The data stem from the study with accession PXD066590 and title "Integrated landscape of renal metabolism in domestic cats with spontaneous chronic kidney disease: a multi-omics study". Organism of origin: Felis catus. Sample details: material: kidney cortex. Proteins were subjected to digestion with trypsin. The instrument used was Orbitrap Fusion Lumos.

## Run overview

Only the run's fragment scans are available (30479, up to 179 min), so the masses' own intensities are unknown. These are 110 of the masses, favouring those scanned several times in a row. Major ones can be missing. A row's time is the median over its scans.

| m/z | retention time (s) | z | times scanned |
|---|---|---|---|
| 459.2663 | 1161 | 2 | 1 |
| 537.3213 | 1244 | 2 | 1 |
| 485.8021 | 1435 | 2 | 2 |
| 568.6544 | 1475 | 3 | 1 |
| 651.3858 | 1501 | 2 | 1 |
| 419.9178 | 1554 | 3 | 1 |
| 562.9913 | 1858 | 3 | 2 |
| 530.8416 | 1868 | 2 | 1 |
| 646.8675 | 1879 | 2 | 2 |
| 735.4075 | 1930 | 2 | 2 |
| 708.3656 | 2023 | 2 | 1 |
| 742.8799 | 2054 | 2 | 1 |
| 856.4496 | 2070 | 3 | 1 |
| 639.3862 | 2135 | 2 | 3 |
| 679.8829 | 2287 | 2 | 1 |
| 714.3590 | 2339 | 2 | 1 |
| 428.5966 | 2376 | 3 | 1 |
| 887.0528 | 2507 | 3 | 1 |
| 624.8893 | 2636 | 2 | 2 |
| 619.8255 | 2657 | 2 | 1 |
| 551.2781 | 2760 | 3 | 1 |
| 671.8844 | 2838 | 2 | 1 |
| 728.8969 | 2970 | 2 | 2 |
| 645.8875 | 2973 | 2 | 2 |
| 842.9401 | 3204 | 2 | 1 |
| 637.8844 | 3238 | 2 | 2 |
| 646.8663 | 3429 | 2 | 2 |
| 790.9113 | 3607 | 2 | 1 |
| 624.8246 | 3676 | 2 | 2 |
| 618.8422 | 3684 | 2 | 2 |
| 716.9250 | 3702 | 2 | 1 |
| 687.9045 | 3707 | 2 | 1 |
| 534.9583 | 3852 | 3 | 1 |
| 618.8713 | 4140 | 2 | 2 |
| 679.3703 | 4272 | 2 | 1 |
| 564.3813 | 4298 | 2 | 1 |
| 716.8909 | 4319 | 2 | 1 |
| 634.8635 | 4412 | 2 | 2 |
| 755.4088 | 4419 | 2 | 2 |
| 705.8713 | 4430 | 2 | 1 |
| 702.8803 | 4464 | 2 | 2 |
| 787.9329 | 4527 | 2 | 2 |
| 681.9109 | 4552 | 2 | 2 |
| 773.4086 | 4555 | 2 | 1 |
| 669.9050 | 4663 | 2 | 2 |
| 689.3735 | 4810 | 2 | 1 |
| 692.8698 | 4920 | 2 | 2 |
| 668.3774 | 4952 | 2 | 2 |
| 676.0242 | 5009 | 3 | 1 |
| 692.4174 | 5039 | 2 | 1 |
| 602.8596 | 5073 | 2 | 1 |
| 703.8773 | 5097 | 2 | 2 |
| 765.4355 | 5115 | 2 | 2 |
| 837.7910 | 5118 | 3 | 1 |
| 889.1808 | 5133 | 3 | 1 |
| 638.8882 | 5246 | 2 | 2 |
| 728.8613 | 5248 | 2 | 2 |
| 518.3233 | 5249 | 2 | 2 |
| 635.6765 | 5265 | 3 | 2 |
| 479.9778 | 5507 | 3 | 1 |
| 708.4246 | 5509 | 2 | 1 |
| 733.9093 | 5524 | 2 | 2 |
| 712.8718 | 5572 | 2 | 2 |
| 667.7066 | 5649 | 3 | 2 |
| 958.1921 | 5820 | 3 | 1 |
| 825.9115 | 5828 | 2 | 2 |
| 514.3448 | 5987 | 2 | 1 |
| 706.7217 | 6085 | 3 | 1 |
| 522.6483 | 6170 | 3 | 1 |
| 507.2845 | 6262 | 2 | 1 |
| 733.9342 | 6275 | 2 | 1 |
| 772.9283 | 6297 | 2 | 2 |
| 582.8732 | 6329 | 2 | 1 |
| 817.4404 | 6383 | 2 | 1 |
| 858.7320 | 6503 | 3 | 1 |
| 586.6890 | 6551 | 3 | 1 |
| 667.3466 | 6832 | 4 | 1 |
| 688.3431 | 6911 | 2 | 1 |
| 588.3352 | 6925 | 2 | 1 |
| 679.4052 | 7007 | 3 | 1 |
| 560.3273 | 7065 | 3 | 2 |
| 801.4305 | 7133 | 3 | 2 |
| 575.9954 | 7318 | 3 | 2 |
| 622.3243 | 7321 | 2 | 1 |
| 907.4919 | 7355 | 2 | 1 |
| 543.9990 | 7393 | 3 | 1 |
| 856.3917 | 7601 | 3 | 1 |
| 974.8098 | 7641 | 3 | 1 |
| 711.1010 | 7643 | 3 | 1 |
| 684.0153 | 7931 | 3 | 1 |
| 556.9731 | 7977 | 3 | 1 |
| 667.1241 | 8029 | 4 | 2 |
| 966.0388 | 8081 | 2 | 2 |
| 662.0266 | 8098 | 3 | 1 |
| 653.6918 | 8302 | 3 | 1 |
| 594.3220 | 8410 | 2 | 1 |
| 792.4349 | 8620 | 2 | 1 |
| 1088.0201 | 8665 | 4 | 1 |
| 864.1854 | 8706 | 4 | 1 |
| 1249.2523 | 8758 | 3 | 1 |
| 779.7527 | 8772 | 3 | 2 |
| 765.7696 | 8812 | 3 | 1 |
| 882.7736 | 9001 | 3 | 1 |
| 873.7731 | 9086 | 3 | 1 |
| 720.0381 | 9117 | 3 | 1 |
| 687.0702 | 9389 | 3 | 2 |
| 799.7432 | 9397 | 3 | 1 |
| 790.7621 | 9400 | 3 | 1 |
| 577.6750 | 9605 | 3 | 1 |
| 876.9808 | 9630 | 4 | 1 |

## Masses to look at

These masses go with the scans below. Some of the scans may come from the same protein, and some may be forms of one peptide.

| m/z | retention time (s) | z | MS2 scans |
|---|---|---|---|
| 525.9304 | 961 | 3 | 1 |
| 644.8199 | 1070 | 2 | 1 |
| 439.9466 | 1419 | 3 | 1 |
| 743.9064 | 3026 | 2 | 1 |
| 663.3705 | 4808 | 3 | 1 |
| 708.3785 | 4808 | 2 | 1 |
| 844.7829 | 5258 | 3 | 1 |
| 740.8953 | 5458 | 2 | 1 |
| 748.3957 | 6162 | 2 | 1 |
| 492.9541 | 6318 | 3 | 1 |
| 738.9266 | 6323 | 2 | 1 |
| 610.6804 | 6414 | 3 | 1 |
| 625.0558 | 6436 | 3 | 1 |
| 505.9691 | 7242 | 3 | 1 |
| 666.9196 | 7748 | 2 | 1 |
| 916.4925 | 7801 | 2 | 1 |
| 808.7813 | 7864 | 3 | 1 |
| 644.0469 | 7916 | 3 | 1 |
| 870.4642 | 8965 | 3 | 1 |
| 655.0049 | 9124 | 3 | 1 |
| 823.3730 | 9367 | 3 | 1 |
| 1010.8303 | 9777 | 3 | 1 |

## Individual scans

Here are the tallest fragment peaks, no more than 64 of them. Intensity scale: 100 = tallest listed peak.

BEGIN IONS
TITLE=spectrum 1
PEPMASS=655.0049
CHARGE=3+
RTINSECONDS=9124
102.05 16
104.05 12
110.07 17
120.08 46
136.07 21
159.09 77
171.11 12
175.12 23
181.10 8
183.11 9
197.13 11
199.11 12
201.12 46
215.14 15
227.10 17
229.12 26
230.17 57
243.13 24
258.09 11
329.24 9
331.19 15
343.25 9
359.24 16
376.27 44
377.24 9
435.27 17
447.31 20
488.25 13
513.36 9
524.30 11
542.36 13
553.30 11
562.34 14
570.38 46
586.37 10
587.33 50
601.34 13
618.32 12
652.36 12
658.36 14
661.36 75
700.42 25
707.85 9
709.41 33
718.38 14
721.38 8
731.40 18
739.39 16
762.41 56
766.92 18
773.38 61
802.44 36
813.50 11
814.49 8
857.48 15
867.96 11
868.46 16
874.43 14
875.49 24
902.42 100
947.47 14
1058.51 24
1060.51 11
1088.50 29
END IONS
Leading candidate: [TMT6plex]-EELGDEWLTPELFR
How sure: 99%
Protein: deoxyribose-phosphate aldolase (DERA, A0ABI7Z4I7)
Peak identities:
175.12	y1
435.27	y3
661.36	y5
331.19	y5++
762.41	y6
875.49	y7
488.25	b2
601.34	b3
658.36	b4
773.38	b5
902.42	b6
1088.50	b7
857.48	y7-H2O
874.43	a6
1060.51	a7
102.05	immonium E
120.08	immonium F
159.09	immonium W
230.17	cleaved tag

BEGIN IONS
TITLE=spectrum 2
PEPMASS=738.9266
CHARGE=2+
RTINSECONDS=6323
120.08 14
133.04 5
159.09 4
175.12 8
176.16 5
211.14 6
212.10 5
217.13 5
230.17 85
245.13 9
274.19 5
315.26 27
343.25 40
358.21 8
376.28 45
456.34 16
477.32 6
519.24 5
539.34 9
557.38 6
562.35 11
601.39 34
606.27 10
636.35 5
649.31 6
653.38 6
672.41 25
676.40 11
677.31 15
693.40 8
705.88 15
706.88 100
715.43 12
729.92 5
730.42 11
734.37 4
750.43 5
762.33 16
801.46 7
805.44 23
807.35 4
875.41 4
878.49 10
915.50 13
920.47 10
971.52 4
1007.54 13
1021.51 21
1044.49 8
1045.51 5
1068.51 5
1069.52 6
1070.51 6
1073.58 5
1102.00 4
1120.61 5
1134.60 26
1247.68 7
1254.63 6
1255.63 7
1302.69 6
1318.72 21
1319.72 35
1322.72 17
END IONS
Leading candidate: [TMT6plex]-IITDENWK[TMT6plex]
How sure: 99%
Protein: Thioredoxin domain-containing protein (TMX1, A0ABI7WIG3)
Peak identities:
376.28	y1
562.35	y2
676.40	y3
805.44	y4
920.47	y5
1021.51	y6
1134.60	y7
343.25	b1
456.34	b2
557.38	b3
672.41	b4
801.46	b5
915.50	b6
315.26	a1
729.92	parent-H2O++
730.42	parent-NH3++
159.09	immonium W
230.17	cleaved tag

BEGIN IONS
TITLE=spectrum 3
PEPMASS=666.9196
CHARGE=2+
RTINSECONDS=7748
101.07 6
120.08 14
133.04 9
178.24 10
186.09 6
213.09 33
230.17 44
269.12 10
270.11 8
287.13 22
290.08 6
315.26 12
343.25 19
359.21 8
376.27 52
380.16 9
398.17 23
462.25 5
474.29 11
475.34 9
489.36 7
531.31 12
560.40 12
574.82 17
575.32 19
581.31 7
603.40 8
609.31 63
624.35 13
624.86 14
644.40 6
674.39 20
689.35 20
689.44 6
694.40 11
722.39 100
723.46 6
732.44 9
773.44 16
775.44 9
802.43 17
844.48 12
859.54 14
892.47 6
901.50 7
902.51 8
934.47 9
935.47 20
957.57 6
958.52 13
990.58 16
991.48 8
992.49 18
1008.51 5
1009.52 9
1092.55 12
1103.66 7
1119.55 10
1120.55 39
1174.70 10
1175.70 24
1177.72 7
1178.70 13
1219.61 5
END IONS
Leading candidate: [TMT6plex]-LMGLEALK[TMT6plex]
How sure: 99%
Protein: T-complex protein 1 subunit epsilon (CCT5, A0ABI7YZ56)
Peak identities:
376.27	y1
489.36	y2
560.40	y3
689.44	y4
859.54	y6
990.58	y7
343.25	b1
474.29	b2
531.31	b3
644.40	b4
773.44	b5
844.48	b6
957.57	b7
315.26	a1
230.17	cleaved tag

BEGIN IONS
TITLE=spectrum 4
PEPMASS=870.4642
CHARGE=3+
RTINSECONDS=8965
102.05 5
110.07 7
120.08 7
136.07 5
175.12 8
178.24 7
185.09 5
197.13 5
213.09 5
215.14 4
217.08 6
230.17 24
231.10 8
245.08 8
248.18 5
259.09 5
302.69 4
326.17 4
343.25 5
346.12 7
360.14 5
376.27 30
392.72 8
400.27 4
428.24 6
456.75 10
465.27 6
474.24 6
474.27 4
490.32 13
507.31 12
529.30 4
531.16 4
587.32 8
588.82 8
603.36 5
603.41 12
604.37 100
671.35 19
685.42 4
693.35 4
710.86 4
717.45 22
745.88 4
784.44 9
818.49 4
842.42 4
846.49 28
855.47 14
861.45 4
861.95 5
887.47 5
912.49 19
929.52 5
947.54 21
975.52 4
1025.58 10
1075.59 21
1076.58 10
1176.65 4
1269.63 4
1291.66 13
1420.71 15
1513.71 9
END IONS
Leading candidate: [TMT6plex]-LFLNETQTDEITEEIPMK[TMT6plex]
How sure: 99%
Protein: isoleucine--tRNA ligase (IARS1, A0ABI7X2A0)
Peak identities:
376.27	y1
507.31	y2
604.37	y3
302.69	y3++
975.52	y6
1076.58	y7
343.25	b1
490.32	b2
603.41	b3
717.45	b4
846.49	b5
947.54	b6
1075.59	b7
1291.66	b9
1420.71	b10
929.52	b6-H2O
818.49	a5
197.13	internal IT-H2O
213.09	internal ET-H2O
215.14	internal IT
217.08	internal TD
231.10	internal ET
245.08	internal DE
259.09	internal EE
346.12	internal TDE
360.14	internal TEE
102.05	immonium E
120.08	immonium F
230.17	cleaved tag

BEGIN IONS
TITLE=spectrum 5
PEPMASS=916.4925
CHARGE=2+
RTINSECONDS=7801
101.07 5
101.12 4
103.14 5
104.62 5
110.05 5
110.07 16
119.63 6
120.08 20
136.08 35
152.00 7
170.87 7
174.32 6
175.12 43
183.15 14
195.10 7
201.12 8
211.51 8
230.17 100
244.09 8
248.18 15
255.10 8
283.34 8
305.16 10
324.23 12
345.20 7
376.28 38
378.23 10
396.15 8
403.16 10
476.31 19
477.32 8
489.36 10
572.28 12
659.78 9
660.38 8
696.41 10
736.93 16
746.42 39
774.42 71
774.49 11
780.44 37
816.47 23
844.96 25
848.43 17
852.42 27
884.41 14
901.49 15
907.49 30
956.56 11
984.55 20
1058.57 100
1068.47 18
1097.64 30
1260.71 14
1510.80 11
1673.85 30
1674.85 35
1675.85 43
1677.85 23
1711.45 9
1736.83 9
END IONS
Leading candidate: [Acetyl]-TESGK[TMT6plex]PILYSYFR
How sure: 99%
Protein: maleylacetoacetate isomerase (GSTZ1, A0ABI7ZNH4)
Peak identities:
175.12	y1
572.28	y4
848.43	y6
1058.57	y8
736.93	y10++
780.44	y11++
844.96	y12++
774.42	b5
984.55	b7
1097.64	b8
1260.71	b9
1510.80	b11
305.16	y2-NH3
255.10	b2-H2O
746.42	a5
956.56	a7
907.49	parent-H2O++
324.23	internal PIL
120.08	immonium F
136.08	immonium Y
230.17	cleaved tag

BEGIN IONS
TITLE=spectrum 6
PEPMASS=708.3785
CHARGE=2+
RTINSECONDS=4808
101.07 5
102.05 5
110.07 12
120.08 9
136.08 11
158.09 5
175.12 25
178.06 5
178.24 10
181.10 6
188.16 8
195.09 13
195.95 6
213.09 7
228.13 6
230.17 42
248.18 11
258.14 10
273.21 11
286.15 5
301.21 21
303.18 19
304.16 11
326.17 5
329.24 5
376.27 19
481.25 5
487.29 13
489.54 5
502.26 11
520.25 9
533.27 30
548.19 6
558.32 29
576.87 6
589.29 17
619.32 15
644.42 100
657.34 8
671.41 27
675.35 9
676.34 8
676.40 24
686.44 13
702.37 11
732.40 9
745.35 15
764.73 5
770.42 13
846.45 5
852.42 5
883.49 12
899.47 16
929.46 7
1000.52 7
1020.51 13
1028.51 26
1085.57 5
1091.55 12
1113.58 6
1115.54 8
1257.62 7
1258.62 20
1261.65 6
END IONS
Leading candidate: [TMT6plex]-AWAIPDTEQR
How sure: 99%
Protein: Exocyst complex component 7 (EXOC7, A0ABI7XY91)
Peak identities:
175.12	y1
303.18	y2
533.27	y4
745.35	y6
929.46	y8
1115.54	y9
301.21	b1
487.29	b2
558.32	b3
671.41	b4
883.49	b6
1113.58	b8
158.09	y1-NH3
286.15	y2-NH3
273.21	a1
1085.57	a8
326.17	internal IPD
101.07	immonium Q
102.05	immonium E
230.17	cleaved tag

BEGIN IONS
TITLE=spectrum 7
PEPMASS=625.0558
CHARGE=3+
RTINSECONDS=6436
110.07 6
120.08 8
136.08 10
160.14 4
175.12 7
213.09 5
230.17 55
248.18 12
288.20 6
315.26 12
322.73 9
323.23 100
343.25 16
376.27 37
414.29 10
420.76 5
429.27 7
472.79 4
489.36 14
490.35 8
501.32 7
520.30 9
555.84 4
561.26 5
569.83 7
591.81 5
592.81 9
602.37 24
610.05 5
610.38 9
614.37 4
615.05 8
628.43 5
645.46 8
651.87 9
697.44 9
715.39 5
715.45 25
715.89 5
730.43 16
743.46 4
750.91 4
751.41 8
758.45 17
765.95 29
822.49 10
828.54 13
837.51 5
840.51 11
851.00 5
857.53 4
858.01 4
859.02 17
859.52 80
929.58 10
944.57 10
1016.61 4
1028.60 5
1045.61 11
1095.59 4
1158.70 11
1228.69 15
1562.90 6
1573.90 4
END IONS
Leading candidate: [TMT6plex]-IASTILTSPDLRK[TMT6plex]
How sure: 99%
Protein: Aspartate aminotransferase (GOT2, A0ABI7W0V2)
Peak identities:
376.27	y1
645.46	y3
323.23	y3++
857.53	y5
429.27	y5++
944.57	y6
472.79	y6++
1045.61	y7
1158.70	y8
730.43	y11++
765.95	y12++
343.25	b1
414.29	b2
501.32	b3
602.37	b4
715.45	b5
828.54	b6
929.58	b7
1016.61	b8
1228.69	b10
628.43	y3-NH3
743.46	y4-NH3
840.51	y5-NH3
420.76	y5-NH3++
1028.60	y7-NH3
697.44	b5-H2O
315.26	a1
213.09	internal PD
230.17	cleaved tag

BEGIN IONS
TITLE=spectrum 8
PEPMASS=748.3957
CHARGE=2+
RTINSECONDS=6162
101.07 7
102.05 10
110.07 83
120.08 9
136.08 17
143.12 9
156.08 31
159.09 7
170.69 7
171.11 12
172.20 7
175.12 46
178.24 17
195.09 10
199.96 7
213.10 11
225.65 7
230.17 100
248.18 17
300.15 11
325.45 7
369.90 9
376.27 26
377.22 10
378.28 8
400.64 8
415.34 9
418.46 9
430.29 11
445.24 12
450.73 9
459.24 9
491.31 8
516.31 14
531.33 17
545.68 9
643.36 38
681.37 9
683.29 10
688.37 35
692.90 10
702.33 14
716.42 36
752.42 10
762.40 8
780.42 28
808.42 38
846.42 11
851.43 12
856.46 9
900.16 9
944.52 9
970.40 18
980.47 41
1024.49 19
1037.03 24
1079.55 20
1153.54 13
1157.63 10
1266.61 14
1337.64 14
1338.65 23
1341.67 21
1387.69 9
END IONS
Leading candidate: [TMT6plex]-LETDYEVLER
How sure: 99%
Protein: isoleucine--tRNA ligase (IARS1, A0ABI7X2A0)
Peak identities:
175.12	y1
516.31	y4
808.42	y6
1024.49	y8
1153.54	y9
688.37	b4
851.43	b5
980.47	b6
1079.55	b7
102.05	immonium E
136.08	immonium Y
230.17	cleaved tag

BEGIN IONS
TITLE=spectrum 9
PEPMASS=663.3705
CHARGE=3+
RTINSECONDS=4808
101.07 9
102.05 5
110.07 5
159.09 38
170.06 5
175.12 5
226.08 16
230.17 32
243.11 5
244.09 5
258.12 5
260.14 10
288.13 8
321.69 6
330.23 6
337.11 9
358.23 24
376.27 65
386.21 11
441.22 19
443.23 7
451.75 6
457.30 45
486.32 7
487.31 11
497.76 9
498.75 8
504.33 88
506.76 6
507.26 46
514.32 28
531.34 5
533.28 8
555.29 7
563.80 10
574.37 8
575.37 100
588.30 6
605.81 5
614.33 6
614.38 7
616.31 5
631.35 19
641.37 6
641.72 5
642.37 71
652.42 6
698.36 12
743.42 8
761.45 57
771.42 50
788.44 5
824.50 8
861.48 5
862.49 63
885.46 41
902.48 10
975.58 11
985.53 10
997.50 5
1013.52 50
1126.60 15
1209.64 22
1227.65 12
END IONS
Leading candidate: [TMT6plex]-QVGQENQLTWAQK[TMT6plex]
How sure: 99%
Protein: maleylacetoacetate isomerase (GSTZ1, A0ABI7ZNH4)
Peak identities:
376.27	y1
504.33	y2
575.37	y3
761.45	y4
862.49	y5
975.58	y6
358.23	b1
457.30	b2
514.32	b3
642.37	b4
771.42	b5
885.46	b6
1013.52	b7
1126.60	b8
1227.65	b9
487.31	y2-NH3
1209.64	b9-H2O
330.23	a1
486.32	a3
614.38	a4
743.42	a5
985.53	a7
226.08	internal EN-H2O
243.11	internal NQ
244.09	internal EN
258.12	internal WA
260.14	internal TW-CO
288.13	internal TW
101.07	immonium Q
102.05	immonium E
159.09	immonium W
230.17	cleaved tag

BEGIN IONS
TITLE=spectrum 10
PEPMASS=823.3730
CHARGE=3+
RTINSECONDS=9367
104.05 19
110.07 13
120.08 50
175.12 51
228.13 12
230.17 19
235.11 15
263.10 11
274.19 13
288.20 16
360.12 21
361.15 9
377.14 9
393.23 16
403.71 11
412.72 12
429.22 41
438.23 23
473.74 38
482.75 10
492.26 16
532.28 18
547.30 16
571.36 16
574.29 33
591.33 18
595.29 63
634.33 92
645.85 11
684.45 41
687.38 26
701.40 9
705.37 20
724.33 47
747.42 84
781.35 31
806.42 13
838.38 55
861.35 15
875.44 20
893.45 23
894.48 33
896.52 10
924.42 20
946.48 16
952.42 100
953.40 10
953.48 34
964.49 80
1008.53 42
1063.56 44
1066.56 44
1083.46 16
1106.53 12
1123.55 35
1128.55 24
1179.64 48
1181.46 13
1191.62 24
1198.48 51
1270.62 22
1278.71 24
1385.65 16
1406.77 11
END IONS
Leading candidate: [TMT6plex]-YSDEGGNMDFDNFISC[Carbamidomethyl]LVR
How sure: 99%
Protein: EF-hand domain-containing protein (PCYOX1, A0ABI7ZTT2)
Peak identities:
175.12	y1
274.19	y2
547.30	y4
634.33	y5
747.42	y6
894.48	y7
1008.53	y8
1123.55	y9
1270.62	y10
1385.65	y11
393.23	b1
595.29	b3
724.33	b4
781.35	b5
838.38	b6
952.42	b7
1083.46	b8
1198.48	b9
1106.53	y9-NH3
1181.46	b9-NH3
924.42	a7
235.11	internal DF-CO
263.10	internal DF
361.15	internal ISC[Carbamidomethyl]
377.14	internal FDN
104.05	immonium M
120.08	immonium F
230.17	cleaved tag
Apparently also in the isolation window: [TMT6plex]-FDVNTSAVQVLIEHIGNLDR, charge 3, m/z 823.78; its peaks: b2 492.26, y5 574.29, b3 591.33, y6 687.38, b4 705.37, b5 806.42, b6 893.45, y8 953.48, b7 964.49, b8 1063.56, y9 1066.56, y10 1179.64, b9 1191.62, y11 1278.71, y12 1406.77

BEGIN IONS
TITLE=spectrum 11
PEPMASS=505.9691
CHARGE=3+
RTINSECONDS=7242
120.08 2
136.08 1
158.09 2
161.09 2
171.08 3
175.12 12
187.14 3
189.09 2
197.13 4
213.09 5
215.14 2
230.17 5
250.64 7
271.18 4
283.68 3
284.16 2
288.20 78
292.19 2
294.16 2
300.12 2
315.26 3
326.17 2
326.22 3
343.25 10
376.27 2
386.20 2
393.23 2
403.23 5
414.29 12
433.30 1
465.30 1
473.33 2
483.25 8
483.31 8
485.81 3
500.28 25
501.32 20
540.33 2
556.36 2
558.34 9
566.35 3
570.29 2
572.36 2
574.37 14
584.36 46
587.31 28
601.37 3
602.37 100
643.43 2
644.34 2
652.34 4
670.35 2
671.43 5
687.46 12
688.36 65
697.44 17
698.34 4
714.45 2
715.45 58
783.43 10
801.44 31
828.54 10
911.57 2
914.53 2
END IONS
Relative to scan 7, this peptide measures about 357.26 Da lighter. Recurring here: that scan's b1, b2, b3, b4, b5 and b6. Shifted by that mass, divided by the ion's charge: scan 7's y3 to 288.20 (y2 here), y5 to 500.28 (y4 here), y5++ to 250.64 (y4++ here), y6 to 587.31 (y5 here), y6++ to 294.16 (y5++ here).
Leading candidate: [TMT6plex]-IASTILTSPDLR
How sure: 99%
Protein: Aspartate aminotransferase (GOT2, A0ABI7W0V2)
Peak identities:
175.12	y1
288.20	y2
403.23	y3
500.28	y4
250.64	y4++
587.31	y5
294.16	y5++
688.36	y6
801.44	y7
914.53	y8
343.25	b1
414.29	b2
501.32	b3
602.37	b4
715.45	b5
828.54	b6
158.09	y1-NH3
271.18	y2-NH3
386.20	y3-NH3
483.25	y4-NH3
570.29	y5-NH3
670.35	y6-H2O
783.43	y7-H2O
483.31	b3-H2O
584.36	b4-H2O
697.44	b5-H2O
911.57	b7-H2O
315.26	a1
473.33	a3
574.37	a4
687.46	a5
161.09	internal ST-CO
171.08	internal ST-H2O
187.14	internal TI-CO
189.09	internal ST
197.13	internal TI-H2O
213.09	internal PD
215.14	internal TI
300.12	internal SPD
326.17	internal PDL
230.17	cleaved tag

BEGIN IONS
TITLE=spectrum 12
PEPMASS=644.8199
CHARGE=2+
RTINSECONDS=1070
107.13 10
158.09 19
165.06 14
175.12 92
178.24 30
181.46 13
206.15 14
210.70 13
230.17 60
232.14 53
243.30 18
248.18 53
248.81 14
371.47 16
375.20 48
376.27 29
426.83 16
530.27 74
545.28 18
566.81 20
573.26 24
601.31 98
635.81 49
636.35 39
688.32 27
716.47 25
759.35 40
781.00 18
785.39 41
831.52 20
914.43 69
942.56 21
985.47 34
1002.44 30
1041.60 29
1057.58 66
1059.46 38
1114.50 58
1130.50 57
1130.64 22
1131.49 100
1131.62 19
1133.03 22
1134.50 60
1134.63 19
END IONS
Leading candidate: [TMT6plex]-GGGEAPSEAER
How sure: 99%
Protein: Paralemmin 3 (PALM3, A0ABI8ASW0)
Peak identities:
175.12	y1
375.20	y3
688.32	y6
759.35	y7
1002.44	y10
530.27	b4
601.31	b5
785.39	b7
914.43	b8
985.47	b9
1114.50	b10
158.09	y1-NH3
573.26	y5-H2O
635.81	parent-H2O++
230.17	cleaved tag

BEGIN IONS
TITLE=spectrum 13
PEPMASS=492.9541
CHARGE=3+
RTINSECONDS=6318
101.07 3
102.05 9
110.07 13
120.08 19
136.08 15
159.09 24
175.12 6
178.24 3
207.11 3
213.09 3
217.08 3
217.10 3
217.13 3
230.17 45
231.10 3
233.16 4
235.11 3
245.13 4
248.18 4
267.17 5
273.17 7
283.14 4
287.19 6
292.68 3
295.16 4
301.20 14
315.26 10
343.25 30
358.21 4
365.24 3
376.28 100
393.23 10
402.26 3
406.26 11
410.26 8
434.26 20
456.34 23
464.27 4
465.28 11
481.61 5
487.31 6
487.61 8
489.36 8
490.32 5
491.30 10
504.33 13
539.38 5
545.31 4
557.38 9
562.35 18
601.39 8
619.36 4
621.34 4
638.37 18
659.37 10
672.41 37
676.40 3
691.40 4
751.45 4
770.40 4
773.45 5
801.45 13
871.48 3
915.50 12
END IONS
The same neutral mass as scan 2, at another charge and at about the same time. The peaks in common include scan 2's b2, b3, b4, b5, b6, y1, y2 and y3.
Leading candidate: [TMT6plex]-IITDENWK[TMT6plex]
How sure: 99%
Protein: Thioredoxin domain-containing protein (TMX1, A0ABI7WIG3)
Peak identities:
376.28	y1
562.35	y2
676.40	y3
343.25	b1
456.34	b2
557.38	b3
672.41	b4
801.45	b5
915.50	b6
273.17	y2-NH3++
659.37	y3-NH3
539.38	b3-H2O
315.26	a1
773.45	a5
217.08	internal TD
102.05	immonium E
159.09	immonium W
230.17	cleaved tag

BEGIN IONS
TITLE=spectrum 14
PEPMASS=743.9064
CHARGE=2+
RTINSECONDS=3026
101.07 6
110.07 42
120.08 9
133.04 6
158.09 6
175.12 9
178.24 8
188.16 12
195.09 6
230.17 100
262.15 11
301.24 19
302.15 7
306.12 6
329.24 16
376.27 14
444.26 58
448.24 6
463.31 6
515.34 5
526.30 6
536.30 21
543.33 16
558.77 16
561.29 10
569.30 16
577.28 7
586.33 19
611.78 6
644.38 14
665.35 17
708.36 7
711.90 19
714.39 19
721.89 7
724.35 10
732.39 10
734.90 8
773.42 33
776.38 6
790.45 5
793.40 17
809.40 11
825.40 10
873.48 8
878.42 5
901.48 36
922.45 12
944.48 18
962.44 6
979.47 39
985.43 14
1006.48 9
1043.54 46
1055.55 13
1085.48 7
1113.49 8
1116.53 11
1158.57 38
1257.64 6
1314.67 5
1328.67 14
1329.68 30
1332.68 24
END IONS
Leading candidate: [TMT6plex]-VDVTEQPGLSGR
How sure: 99%
Protein: Thioredoxin domain-containing protein (TMX1, A0ABI7WIG3)
Peak identities:
175.12	y1
586.33	y6
714.39	y7
944.48	y9
1043.54	y10
1158.57	y11
329.24	b1
444.26	b2
543.33	b3
644.38	b4
773.42	b5
901.48	b6
1055.55	b8
158.09	y1-NH3
302.15	y3-NH3
569.30	y6-NH3
301.24	a1
515.34	a3
873.48	a6
734.90	parent-H2O++
101.07	immonium Q
230.17	cleaved tag

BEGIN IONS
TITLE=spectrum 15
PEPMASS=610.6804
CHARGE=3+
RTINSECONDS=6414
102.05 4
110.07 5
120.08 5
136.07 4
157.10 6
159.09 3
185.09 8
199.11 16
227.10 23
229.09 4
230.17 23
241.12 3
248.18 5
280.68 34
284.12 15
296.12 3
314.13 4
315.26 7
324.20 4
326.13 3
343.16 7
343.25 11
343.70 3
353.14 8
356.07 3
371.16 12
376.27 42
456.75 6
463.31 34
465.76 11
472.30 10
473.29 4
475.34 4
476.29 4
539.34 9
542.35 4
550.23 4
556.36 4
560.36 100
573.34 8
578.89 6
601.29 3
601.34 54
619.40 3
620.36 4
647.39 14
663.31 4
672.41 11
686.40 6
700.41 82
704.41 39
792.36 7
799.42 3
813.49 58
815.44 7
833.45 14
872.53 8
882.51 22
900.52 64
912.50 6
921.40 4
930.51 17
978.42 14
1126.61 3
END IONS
Leading candidate: [TMT6plex]-IEEVLSPEGSPSK[TMT6plex]
How sure: 99%
Protein: Class II aldolase/adducin N-terminal domain-containing protein (ADD3, A0ABI7W1Y8)
Peak identities:
376.27	y1
463.31	y2
560.36	y3
280.68	y3++
647.39	y4
324.20	y4++
704.41	y5
833.45	y6
930.51	y7
465.76	y7++
343.25	b1
472.30	b2
601.34	b3
700.41	b4
813.49	b5
900.52	b6
1126.61	b8
542.35	y3-H2O
686.40	y5-H2O
343.70	y5-H2O++
815.44	y6-H2O
912.50	y7-H2O
456.75	y7-H2O++
882.51	b6-H2O
315.26	a1
573.34	a3
672.41	a4
872.53	a6
157.10	internal SP-CO
185.09	internal SP
199.11	internal PE-CO
227.10	internal PE
284.12	internal PEG
296.12	internal SPE-H2O
314.13	internal SPE
371.16	internal SPEG
102.05	immonium E
230.17	cleaved tag

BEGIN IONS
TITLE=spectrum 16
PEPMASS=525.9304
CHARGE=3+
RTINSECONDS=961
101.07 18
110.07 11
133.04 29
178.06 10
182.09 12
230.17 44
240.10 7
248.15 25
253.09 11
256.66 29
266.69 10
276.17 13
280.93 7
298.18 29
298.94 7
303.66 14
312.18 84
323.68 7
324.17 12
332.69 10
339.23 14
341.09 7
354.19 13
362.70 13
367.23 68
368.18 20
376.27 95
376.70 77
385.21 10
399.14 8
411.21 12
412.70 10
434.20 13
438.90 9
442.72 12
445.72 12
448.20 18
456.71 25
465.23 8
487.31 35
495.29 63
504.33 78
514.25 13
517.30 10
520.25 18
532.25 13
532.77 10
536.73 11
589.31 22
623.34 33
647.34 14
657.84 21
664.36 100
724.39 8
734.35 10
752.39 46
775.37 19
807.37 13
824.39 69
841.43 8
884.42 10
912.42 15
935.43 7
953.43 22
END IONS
Leading candidate: [TMT6plex]-HQQEC[Carbamidomethyl]C[Carbamidomethyl]QK[TMT6plex]
How sure: 99%
Protein: Sorting nexin 5 (SNX5, A0ABI7VXB1)
Peak identities:
376.27	y1
504.33	y2
664.36	y3
332.69	y3++
824.39	y4
412.70	y4++
953.43	y5
367.23	b1
495.29	b2
248.15	b2++
623.34	b3
312.18	b3++
752.39	b4
376.70	b4++
912.42	b5
456.71	b5++
536.73	b6++
487.31	y2-NH3
647.34	y3-NH3
324.17	y3-NH3++
807.37	y4-NH3
935.43	y5-H2O
532.25	y6-H2O++
303.66	b3-NH3++
368.18	b4-NH3++
448.20	b5-NH3++
339.23	a1
724.39	a4
884.42	a5
520.25	parent-NH3+++
101.07	immonium Q
110.07	immonium H
133.04	immonium C(cam)
230.17	cleaved tag

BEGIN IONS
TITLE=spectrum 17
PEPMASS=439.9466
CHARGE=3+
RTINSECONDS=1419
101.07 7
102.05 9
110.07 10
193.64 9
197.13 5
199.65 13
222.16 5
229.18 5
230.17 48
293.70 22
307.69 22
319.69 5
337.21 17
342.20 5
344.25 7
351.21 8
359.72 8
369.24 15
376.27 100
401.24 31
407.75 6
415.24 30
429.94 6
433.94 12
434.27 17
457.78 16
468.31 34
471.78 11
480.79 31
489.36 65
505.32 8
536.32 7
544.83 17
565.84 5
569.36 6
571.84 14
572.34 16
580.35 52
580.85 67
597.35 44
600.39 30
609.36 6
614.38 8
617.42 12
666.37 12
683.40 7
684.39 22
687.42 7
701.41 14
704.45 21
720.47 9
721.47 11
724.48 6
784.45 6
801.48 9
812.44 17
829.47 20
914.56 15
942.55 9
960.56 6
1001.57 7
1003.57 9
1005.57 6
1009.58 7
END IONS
Leading candidate: [TMT6plex]-RVESQLK[TMT6plex]
How sure: 99%
Protein: Aspartate aminotransferase (GOT2, A0ABI7W0V2)
Peak identities:
376.27	y1
489.36	y2
617.42	y3
704.45	y4
193.64	b1++
614.38	b3
307.69	b3++
701.41	b4
351.21	b4++
829.47	b5
415.24	b5++
942.55	b6
471.78	b6++
600.39	y3-NH3
687.42	y4-NH3
468.31	b2-NH3
597.35	b3-NH3
683.40	b4-H2O
684.39	b4-NH3
342.20	b4-H2O++
812.44	b5-NH3
801.48	a5
914.56	a6
433.94	parent-H2O+++
434.27	parent-NH3+++
101.07	immonium Q
102.05	immonium E
230.17	cleaved tag

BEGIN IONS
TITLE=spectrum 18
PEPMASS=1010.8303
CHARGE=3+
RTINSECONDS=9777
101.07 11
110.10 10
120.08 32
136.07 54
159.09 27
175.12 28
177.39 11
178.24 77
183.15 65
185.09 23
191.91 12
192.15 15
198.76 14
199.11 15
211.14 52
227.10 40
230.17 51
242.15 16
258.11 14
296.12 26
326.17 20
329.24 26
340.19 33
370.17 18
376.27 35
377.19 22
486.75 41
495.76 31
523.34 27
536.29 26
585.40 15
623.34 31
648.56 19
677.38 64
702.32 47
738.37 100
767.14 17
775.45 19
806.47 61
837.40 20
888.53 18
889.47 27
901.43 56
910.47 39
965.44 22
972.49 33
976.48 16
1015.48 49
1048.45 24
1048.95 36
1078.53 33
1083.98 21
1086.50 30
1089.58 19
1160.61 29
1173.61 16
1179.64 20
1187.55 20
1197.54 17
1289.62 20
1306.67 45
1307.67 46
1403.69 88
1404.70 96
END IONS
Leading candidate: [TMT6plex]-VYMDYNATTPLEPEVIQVMTEAMR
How sure: 99%
Protein: Selenocysteine lyase (SCLY, A0ABI7X0A7)
Peak identities:
175.12	y1
377.19	y3
837.40	y7
965.44	y8
1078.53	y9
1306.67	y11
1403.69	y12
329.24	b1
623.34	b3
738.37	b4
901.43	b5
1015.48	b6
1086.50	b7
1187.55	b8
1289.62	y11-NH3
326.17	internal PEV
340.19	internal PLE
101.07	immonium Q
136.07	immonium Y
230.17	cleaved tag
1307.67	y11 M+1
1404.70	y12 M+1

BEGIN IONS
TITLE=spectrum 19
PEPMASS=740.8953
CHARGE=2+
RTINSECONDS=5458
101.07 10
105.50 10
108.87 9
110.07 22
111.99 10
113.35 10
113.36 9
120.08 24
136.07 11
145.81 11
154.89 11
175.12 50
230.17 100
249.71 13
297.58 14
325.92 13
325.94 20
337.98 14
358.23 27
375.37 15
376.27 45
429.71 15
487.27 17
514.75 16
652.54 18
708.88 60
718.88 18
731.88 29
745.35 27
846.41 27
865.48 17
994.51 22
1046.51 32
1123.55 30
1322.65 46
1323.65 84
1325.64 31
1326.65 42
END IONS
Leading candidate: [TMT6plex]-QEEETLSFIR
How sure: 99%
Protein: Exocyst complex component 7 (EXOC7, A0ABI7XY91)
Peak identities:
175.12	y1
865.48	y7
994.51	y8
1123.55	y9
358.23	b1
487.27	b2
745.35	b4
846.41	b5
1046.51	b7
731.88	parent-H2O++
101.07	immonium Q
120.08	immonium F
230.17	cleaved tag

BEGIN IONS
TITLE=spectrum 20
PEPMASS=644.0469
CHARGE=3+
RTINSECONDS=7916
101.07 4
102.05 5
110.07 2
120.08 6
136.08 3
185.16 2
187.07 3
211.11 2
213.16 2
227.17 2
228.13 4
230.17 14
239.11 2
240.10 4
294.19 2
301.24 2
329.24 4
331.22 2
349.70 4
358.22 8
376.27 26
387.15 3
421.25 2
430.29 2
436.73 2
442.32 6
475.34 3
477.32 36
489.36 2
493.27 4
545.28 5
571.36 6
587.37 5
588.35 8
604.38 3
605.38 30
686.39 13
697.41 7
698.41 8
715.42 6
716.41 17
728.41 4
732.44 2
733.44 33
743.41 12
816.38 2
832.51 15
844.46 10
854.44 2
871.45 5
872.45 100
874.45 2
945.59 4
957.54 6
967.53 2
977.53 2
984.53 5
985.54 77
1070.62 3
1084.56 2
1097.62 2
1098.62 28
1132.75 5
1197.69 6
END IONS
Leading candidate: [TMT6plex]-VLEDGELLVQQTK[TMT6plex]
How sure: 99%
Protein: Vesicle-fusing ATPase (NSF, A0ABI7Y1H0)
Peak identities:
376.27	y1
477.32	y2
605.38	y3
733.44	y4
832.51	y5
945.59	y6
329.24	b1
442.32	b2
571.36	b3
686.39	b4
743.41	b5
872.45	b6
985.54	b7
1098.62	b8
1197.69	b9
587.37	y3-H2O
588.35	y3-NH3
294.19	y3-H2O++
715.42	y4-H2O
716.41	y4-NH3
358.22	y4-H2O++
854.44	b6-H2O
967.53	b7-H2O
301.24	a1
844.46	a6
957.54	a7
1070.62	a8
185.16	internal LV-CO
187.07	internal GE
213.16	internal LV
227.17	internal LL
228.13	internal VQ
101.07	immonium Q
102.05	immonium E
230.17	cleaved tag

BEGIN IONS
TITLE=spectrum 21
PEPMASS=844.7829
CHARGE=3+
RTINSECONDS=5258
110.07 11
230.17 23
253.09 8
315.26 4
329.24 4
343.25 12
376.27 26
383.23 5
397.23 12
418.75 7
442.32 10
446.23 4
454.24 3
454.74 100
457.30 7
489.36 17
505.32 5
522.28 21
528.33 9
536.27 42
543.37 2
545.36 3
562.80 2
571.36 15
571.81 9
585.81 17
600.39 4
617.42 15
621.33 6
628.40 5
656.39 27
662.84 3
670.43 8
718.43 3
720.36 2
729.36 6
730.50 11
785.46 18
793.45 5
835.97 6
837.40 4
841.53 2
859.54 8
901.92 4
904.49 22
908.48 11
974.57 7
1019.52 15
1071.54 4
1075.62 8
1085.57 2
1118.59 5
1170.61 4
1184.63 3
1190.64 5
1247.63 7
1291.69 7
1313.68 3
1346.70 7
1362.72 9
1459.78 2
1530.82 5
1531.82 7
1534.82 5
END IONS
Leading candidate: [TMT6plex]-VQAQHDYVATDTDELQLK[TMT6plex]
How sure: 99%
Protein: Bridging integrator 1 (BIN1, A0ABI7YY02)
Peak identities:
376.27	y1
489.36	y2
617.42	y3
730.50	y4
859.54	y5
974.57	y6
1075.62	y7
1190.64	y8
1291.69	y9
1362.72	y10
329.24	b1
457.30	b2
528.33	b3
656.39	b4
793.45	b5
397.23	b5++
908.48	b6
454.74	b6++
1071.54	b7
536.27	b7++
1170.61	b8
585.81	b8++
621.33	b9++
729.36	b11++
837.40	b13++
901.92	b14++
600.39	y3-NH3
841.53	y5-H2O
446.23	b6-NH3++
662.84	b10-H2O++
720.36	b11-H2O++
628.40	a4
253.09	internal HD
110.07	immonium H
230.17	cleaved tag

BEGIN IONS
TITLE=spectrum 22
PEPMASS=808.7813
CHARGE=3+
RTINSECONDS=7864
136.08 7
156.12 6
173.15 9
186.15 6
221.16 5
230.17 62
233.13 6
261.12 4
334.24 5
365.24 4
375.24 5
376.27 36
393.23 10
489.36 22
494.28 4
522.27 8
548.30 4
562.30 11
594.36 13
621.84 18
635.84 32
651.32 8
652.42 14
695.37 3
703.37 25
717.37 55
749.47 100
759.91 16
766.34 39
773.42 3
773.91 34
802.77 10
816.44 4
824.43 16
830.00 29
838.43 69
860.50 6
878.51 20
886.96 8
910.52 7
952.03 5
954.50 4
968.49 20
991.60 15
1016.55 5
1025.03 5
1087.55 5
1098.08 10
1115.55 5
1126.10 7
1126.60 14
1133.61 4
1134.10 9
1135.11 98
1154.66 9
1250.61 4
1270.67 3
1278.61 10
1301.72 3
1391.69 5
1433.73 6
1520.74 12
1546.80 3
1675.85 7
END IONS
Leading candidate: unknown

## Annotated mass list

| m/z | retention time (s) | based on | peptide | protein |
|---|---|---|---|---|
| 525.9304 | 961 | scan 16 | [TMT6plex]-HQQEC[Carbamidomethyl]C[Carbamidomethyl]QK[TMT6plex] | SNX5 |
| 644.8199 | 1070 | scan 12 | [TMT6plex]-GGGEAPSEAER | PALM3 |
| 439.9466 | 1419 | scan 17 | [TMT6plex]-RVESQLK[TMT6plex] | GOT2 |
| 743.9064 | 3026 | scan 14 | [TMT6plex]-VDVTEQPGLSGR | TMX1 |
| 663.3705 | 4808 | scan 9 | [TMT6plex]-QVGQENQLTWAQK[TMT6plex] | GSTZ1 |
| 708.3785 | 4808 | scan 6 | [TMT6plex]-AWAIPDTEQR | EXOC7 |
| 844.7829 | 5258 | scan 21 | [TMT6plex]-VQAQHDYVATDTDELQLK[TMT6plex] | BIN1 |
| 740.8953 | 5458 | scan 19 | [TMT6plex]-QEEETLSFIR | EXOC7 |
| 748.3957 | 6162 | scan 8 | [TMT6plex]-LETDYEVLER | IARS1 |
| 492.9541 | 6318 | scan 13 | [TMT6plex]-IITDENWK[TMT6plex] | TMX1 |
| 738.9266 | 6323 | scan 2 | [TMT6plex]-IITDENWK[TMT6plex] | TMX1 |
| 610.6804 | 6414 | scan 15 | [TMT6plex]-IEEVLSPEGSPSK[TMT6plex] | ADD3 |
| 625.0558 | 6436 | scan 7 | [TMT6plex]-IASTILTSPDLRK[TMT6plex] | GOT2 |
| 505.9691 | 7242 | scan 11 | [TMT6plex]-IASTILTSPDLR | GOT2 |
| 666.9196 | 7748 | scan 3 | [TMT6plex]-LMGLEALK[TMT6plex] | CCT5 |
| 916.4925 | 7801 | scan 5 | [Acetyl]-TESGK[TMT6plex]PILYSYFR | GSTZ1 |
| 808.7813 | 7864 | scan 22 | unknown | - |
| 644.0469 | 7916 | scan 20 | [TMT6plex]-VLEDGELLVQQTK[TMT6plex] | NSF |
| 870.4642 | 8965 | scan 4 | [TMT6plex]-LFLNETQTDEITEEIPMK[TMT6plex] | IARS1 |
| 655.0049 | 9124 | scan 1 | [TMT6plex]-EELGDEWLTPELFR | DERA |
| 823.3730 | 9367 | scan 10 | [TMT6plex]-YSDEGGNMDFDNFISC[Carbamidomethyl]LVR | PCYOX1 |
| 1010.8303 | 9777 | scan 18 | [TMT6plex]-VYMDYNATTPLEPEVIQVMTEAMR | SCLY |

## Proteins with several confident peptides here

- Scans 2, 13 and 14: 2 peptides of Thioredoxin domain-containing protein (TMX1, A0ABI7WIG3). These scans cover residues 33-40 and 83-94 of its 278 residues.
- Scans 4 and 8: 2 peptides of isoleucine--tRNA ligase (IARS1, A0ABI7X2A0). These scans cover residues 309-318 and 1267-1284 of its 1302 residues.
- Scans 5 and 9: 2 peptides of maleylacetoacetate isomerase (GSTZ1, A0ABI7ZNH4). These scans cover residues 2-14 and 122-134 of its 217 residues.
- Scans 6 and 19: 2 peptides of Exocyst complex component 7 (EXOC7, A0ABI7XY91). These scans cover residues 60-69 and 684-693 of its 747 residues.
- Scans 7, 11 and 17: 3 peptides of Aspartate aminotransferase (GOT2, A0ABI7W0V2). These scans cover residues 260-266 and 283-295 of its 387 residues.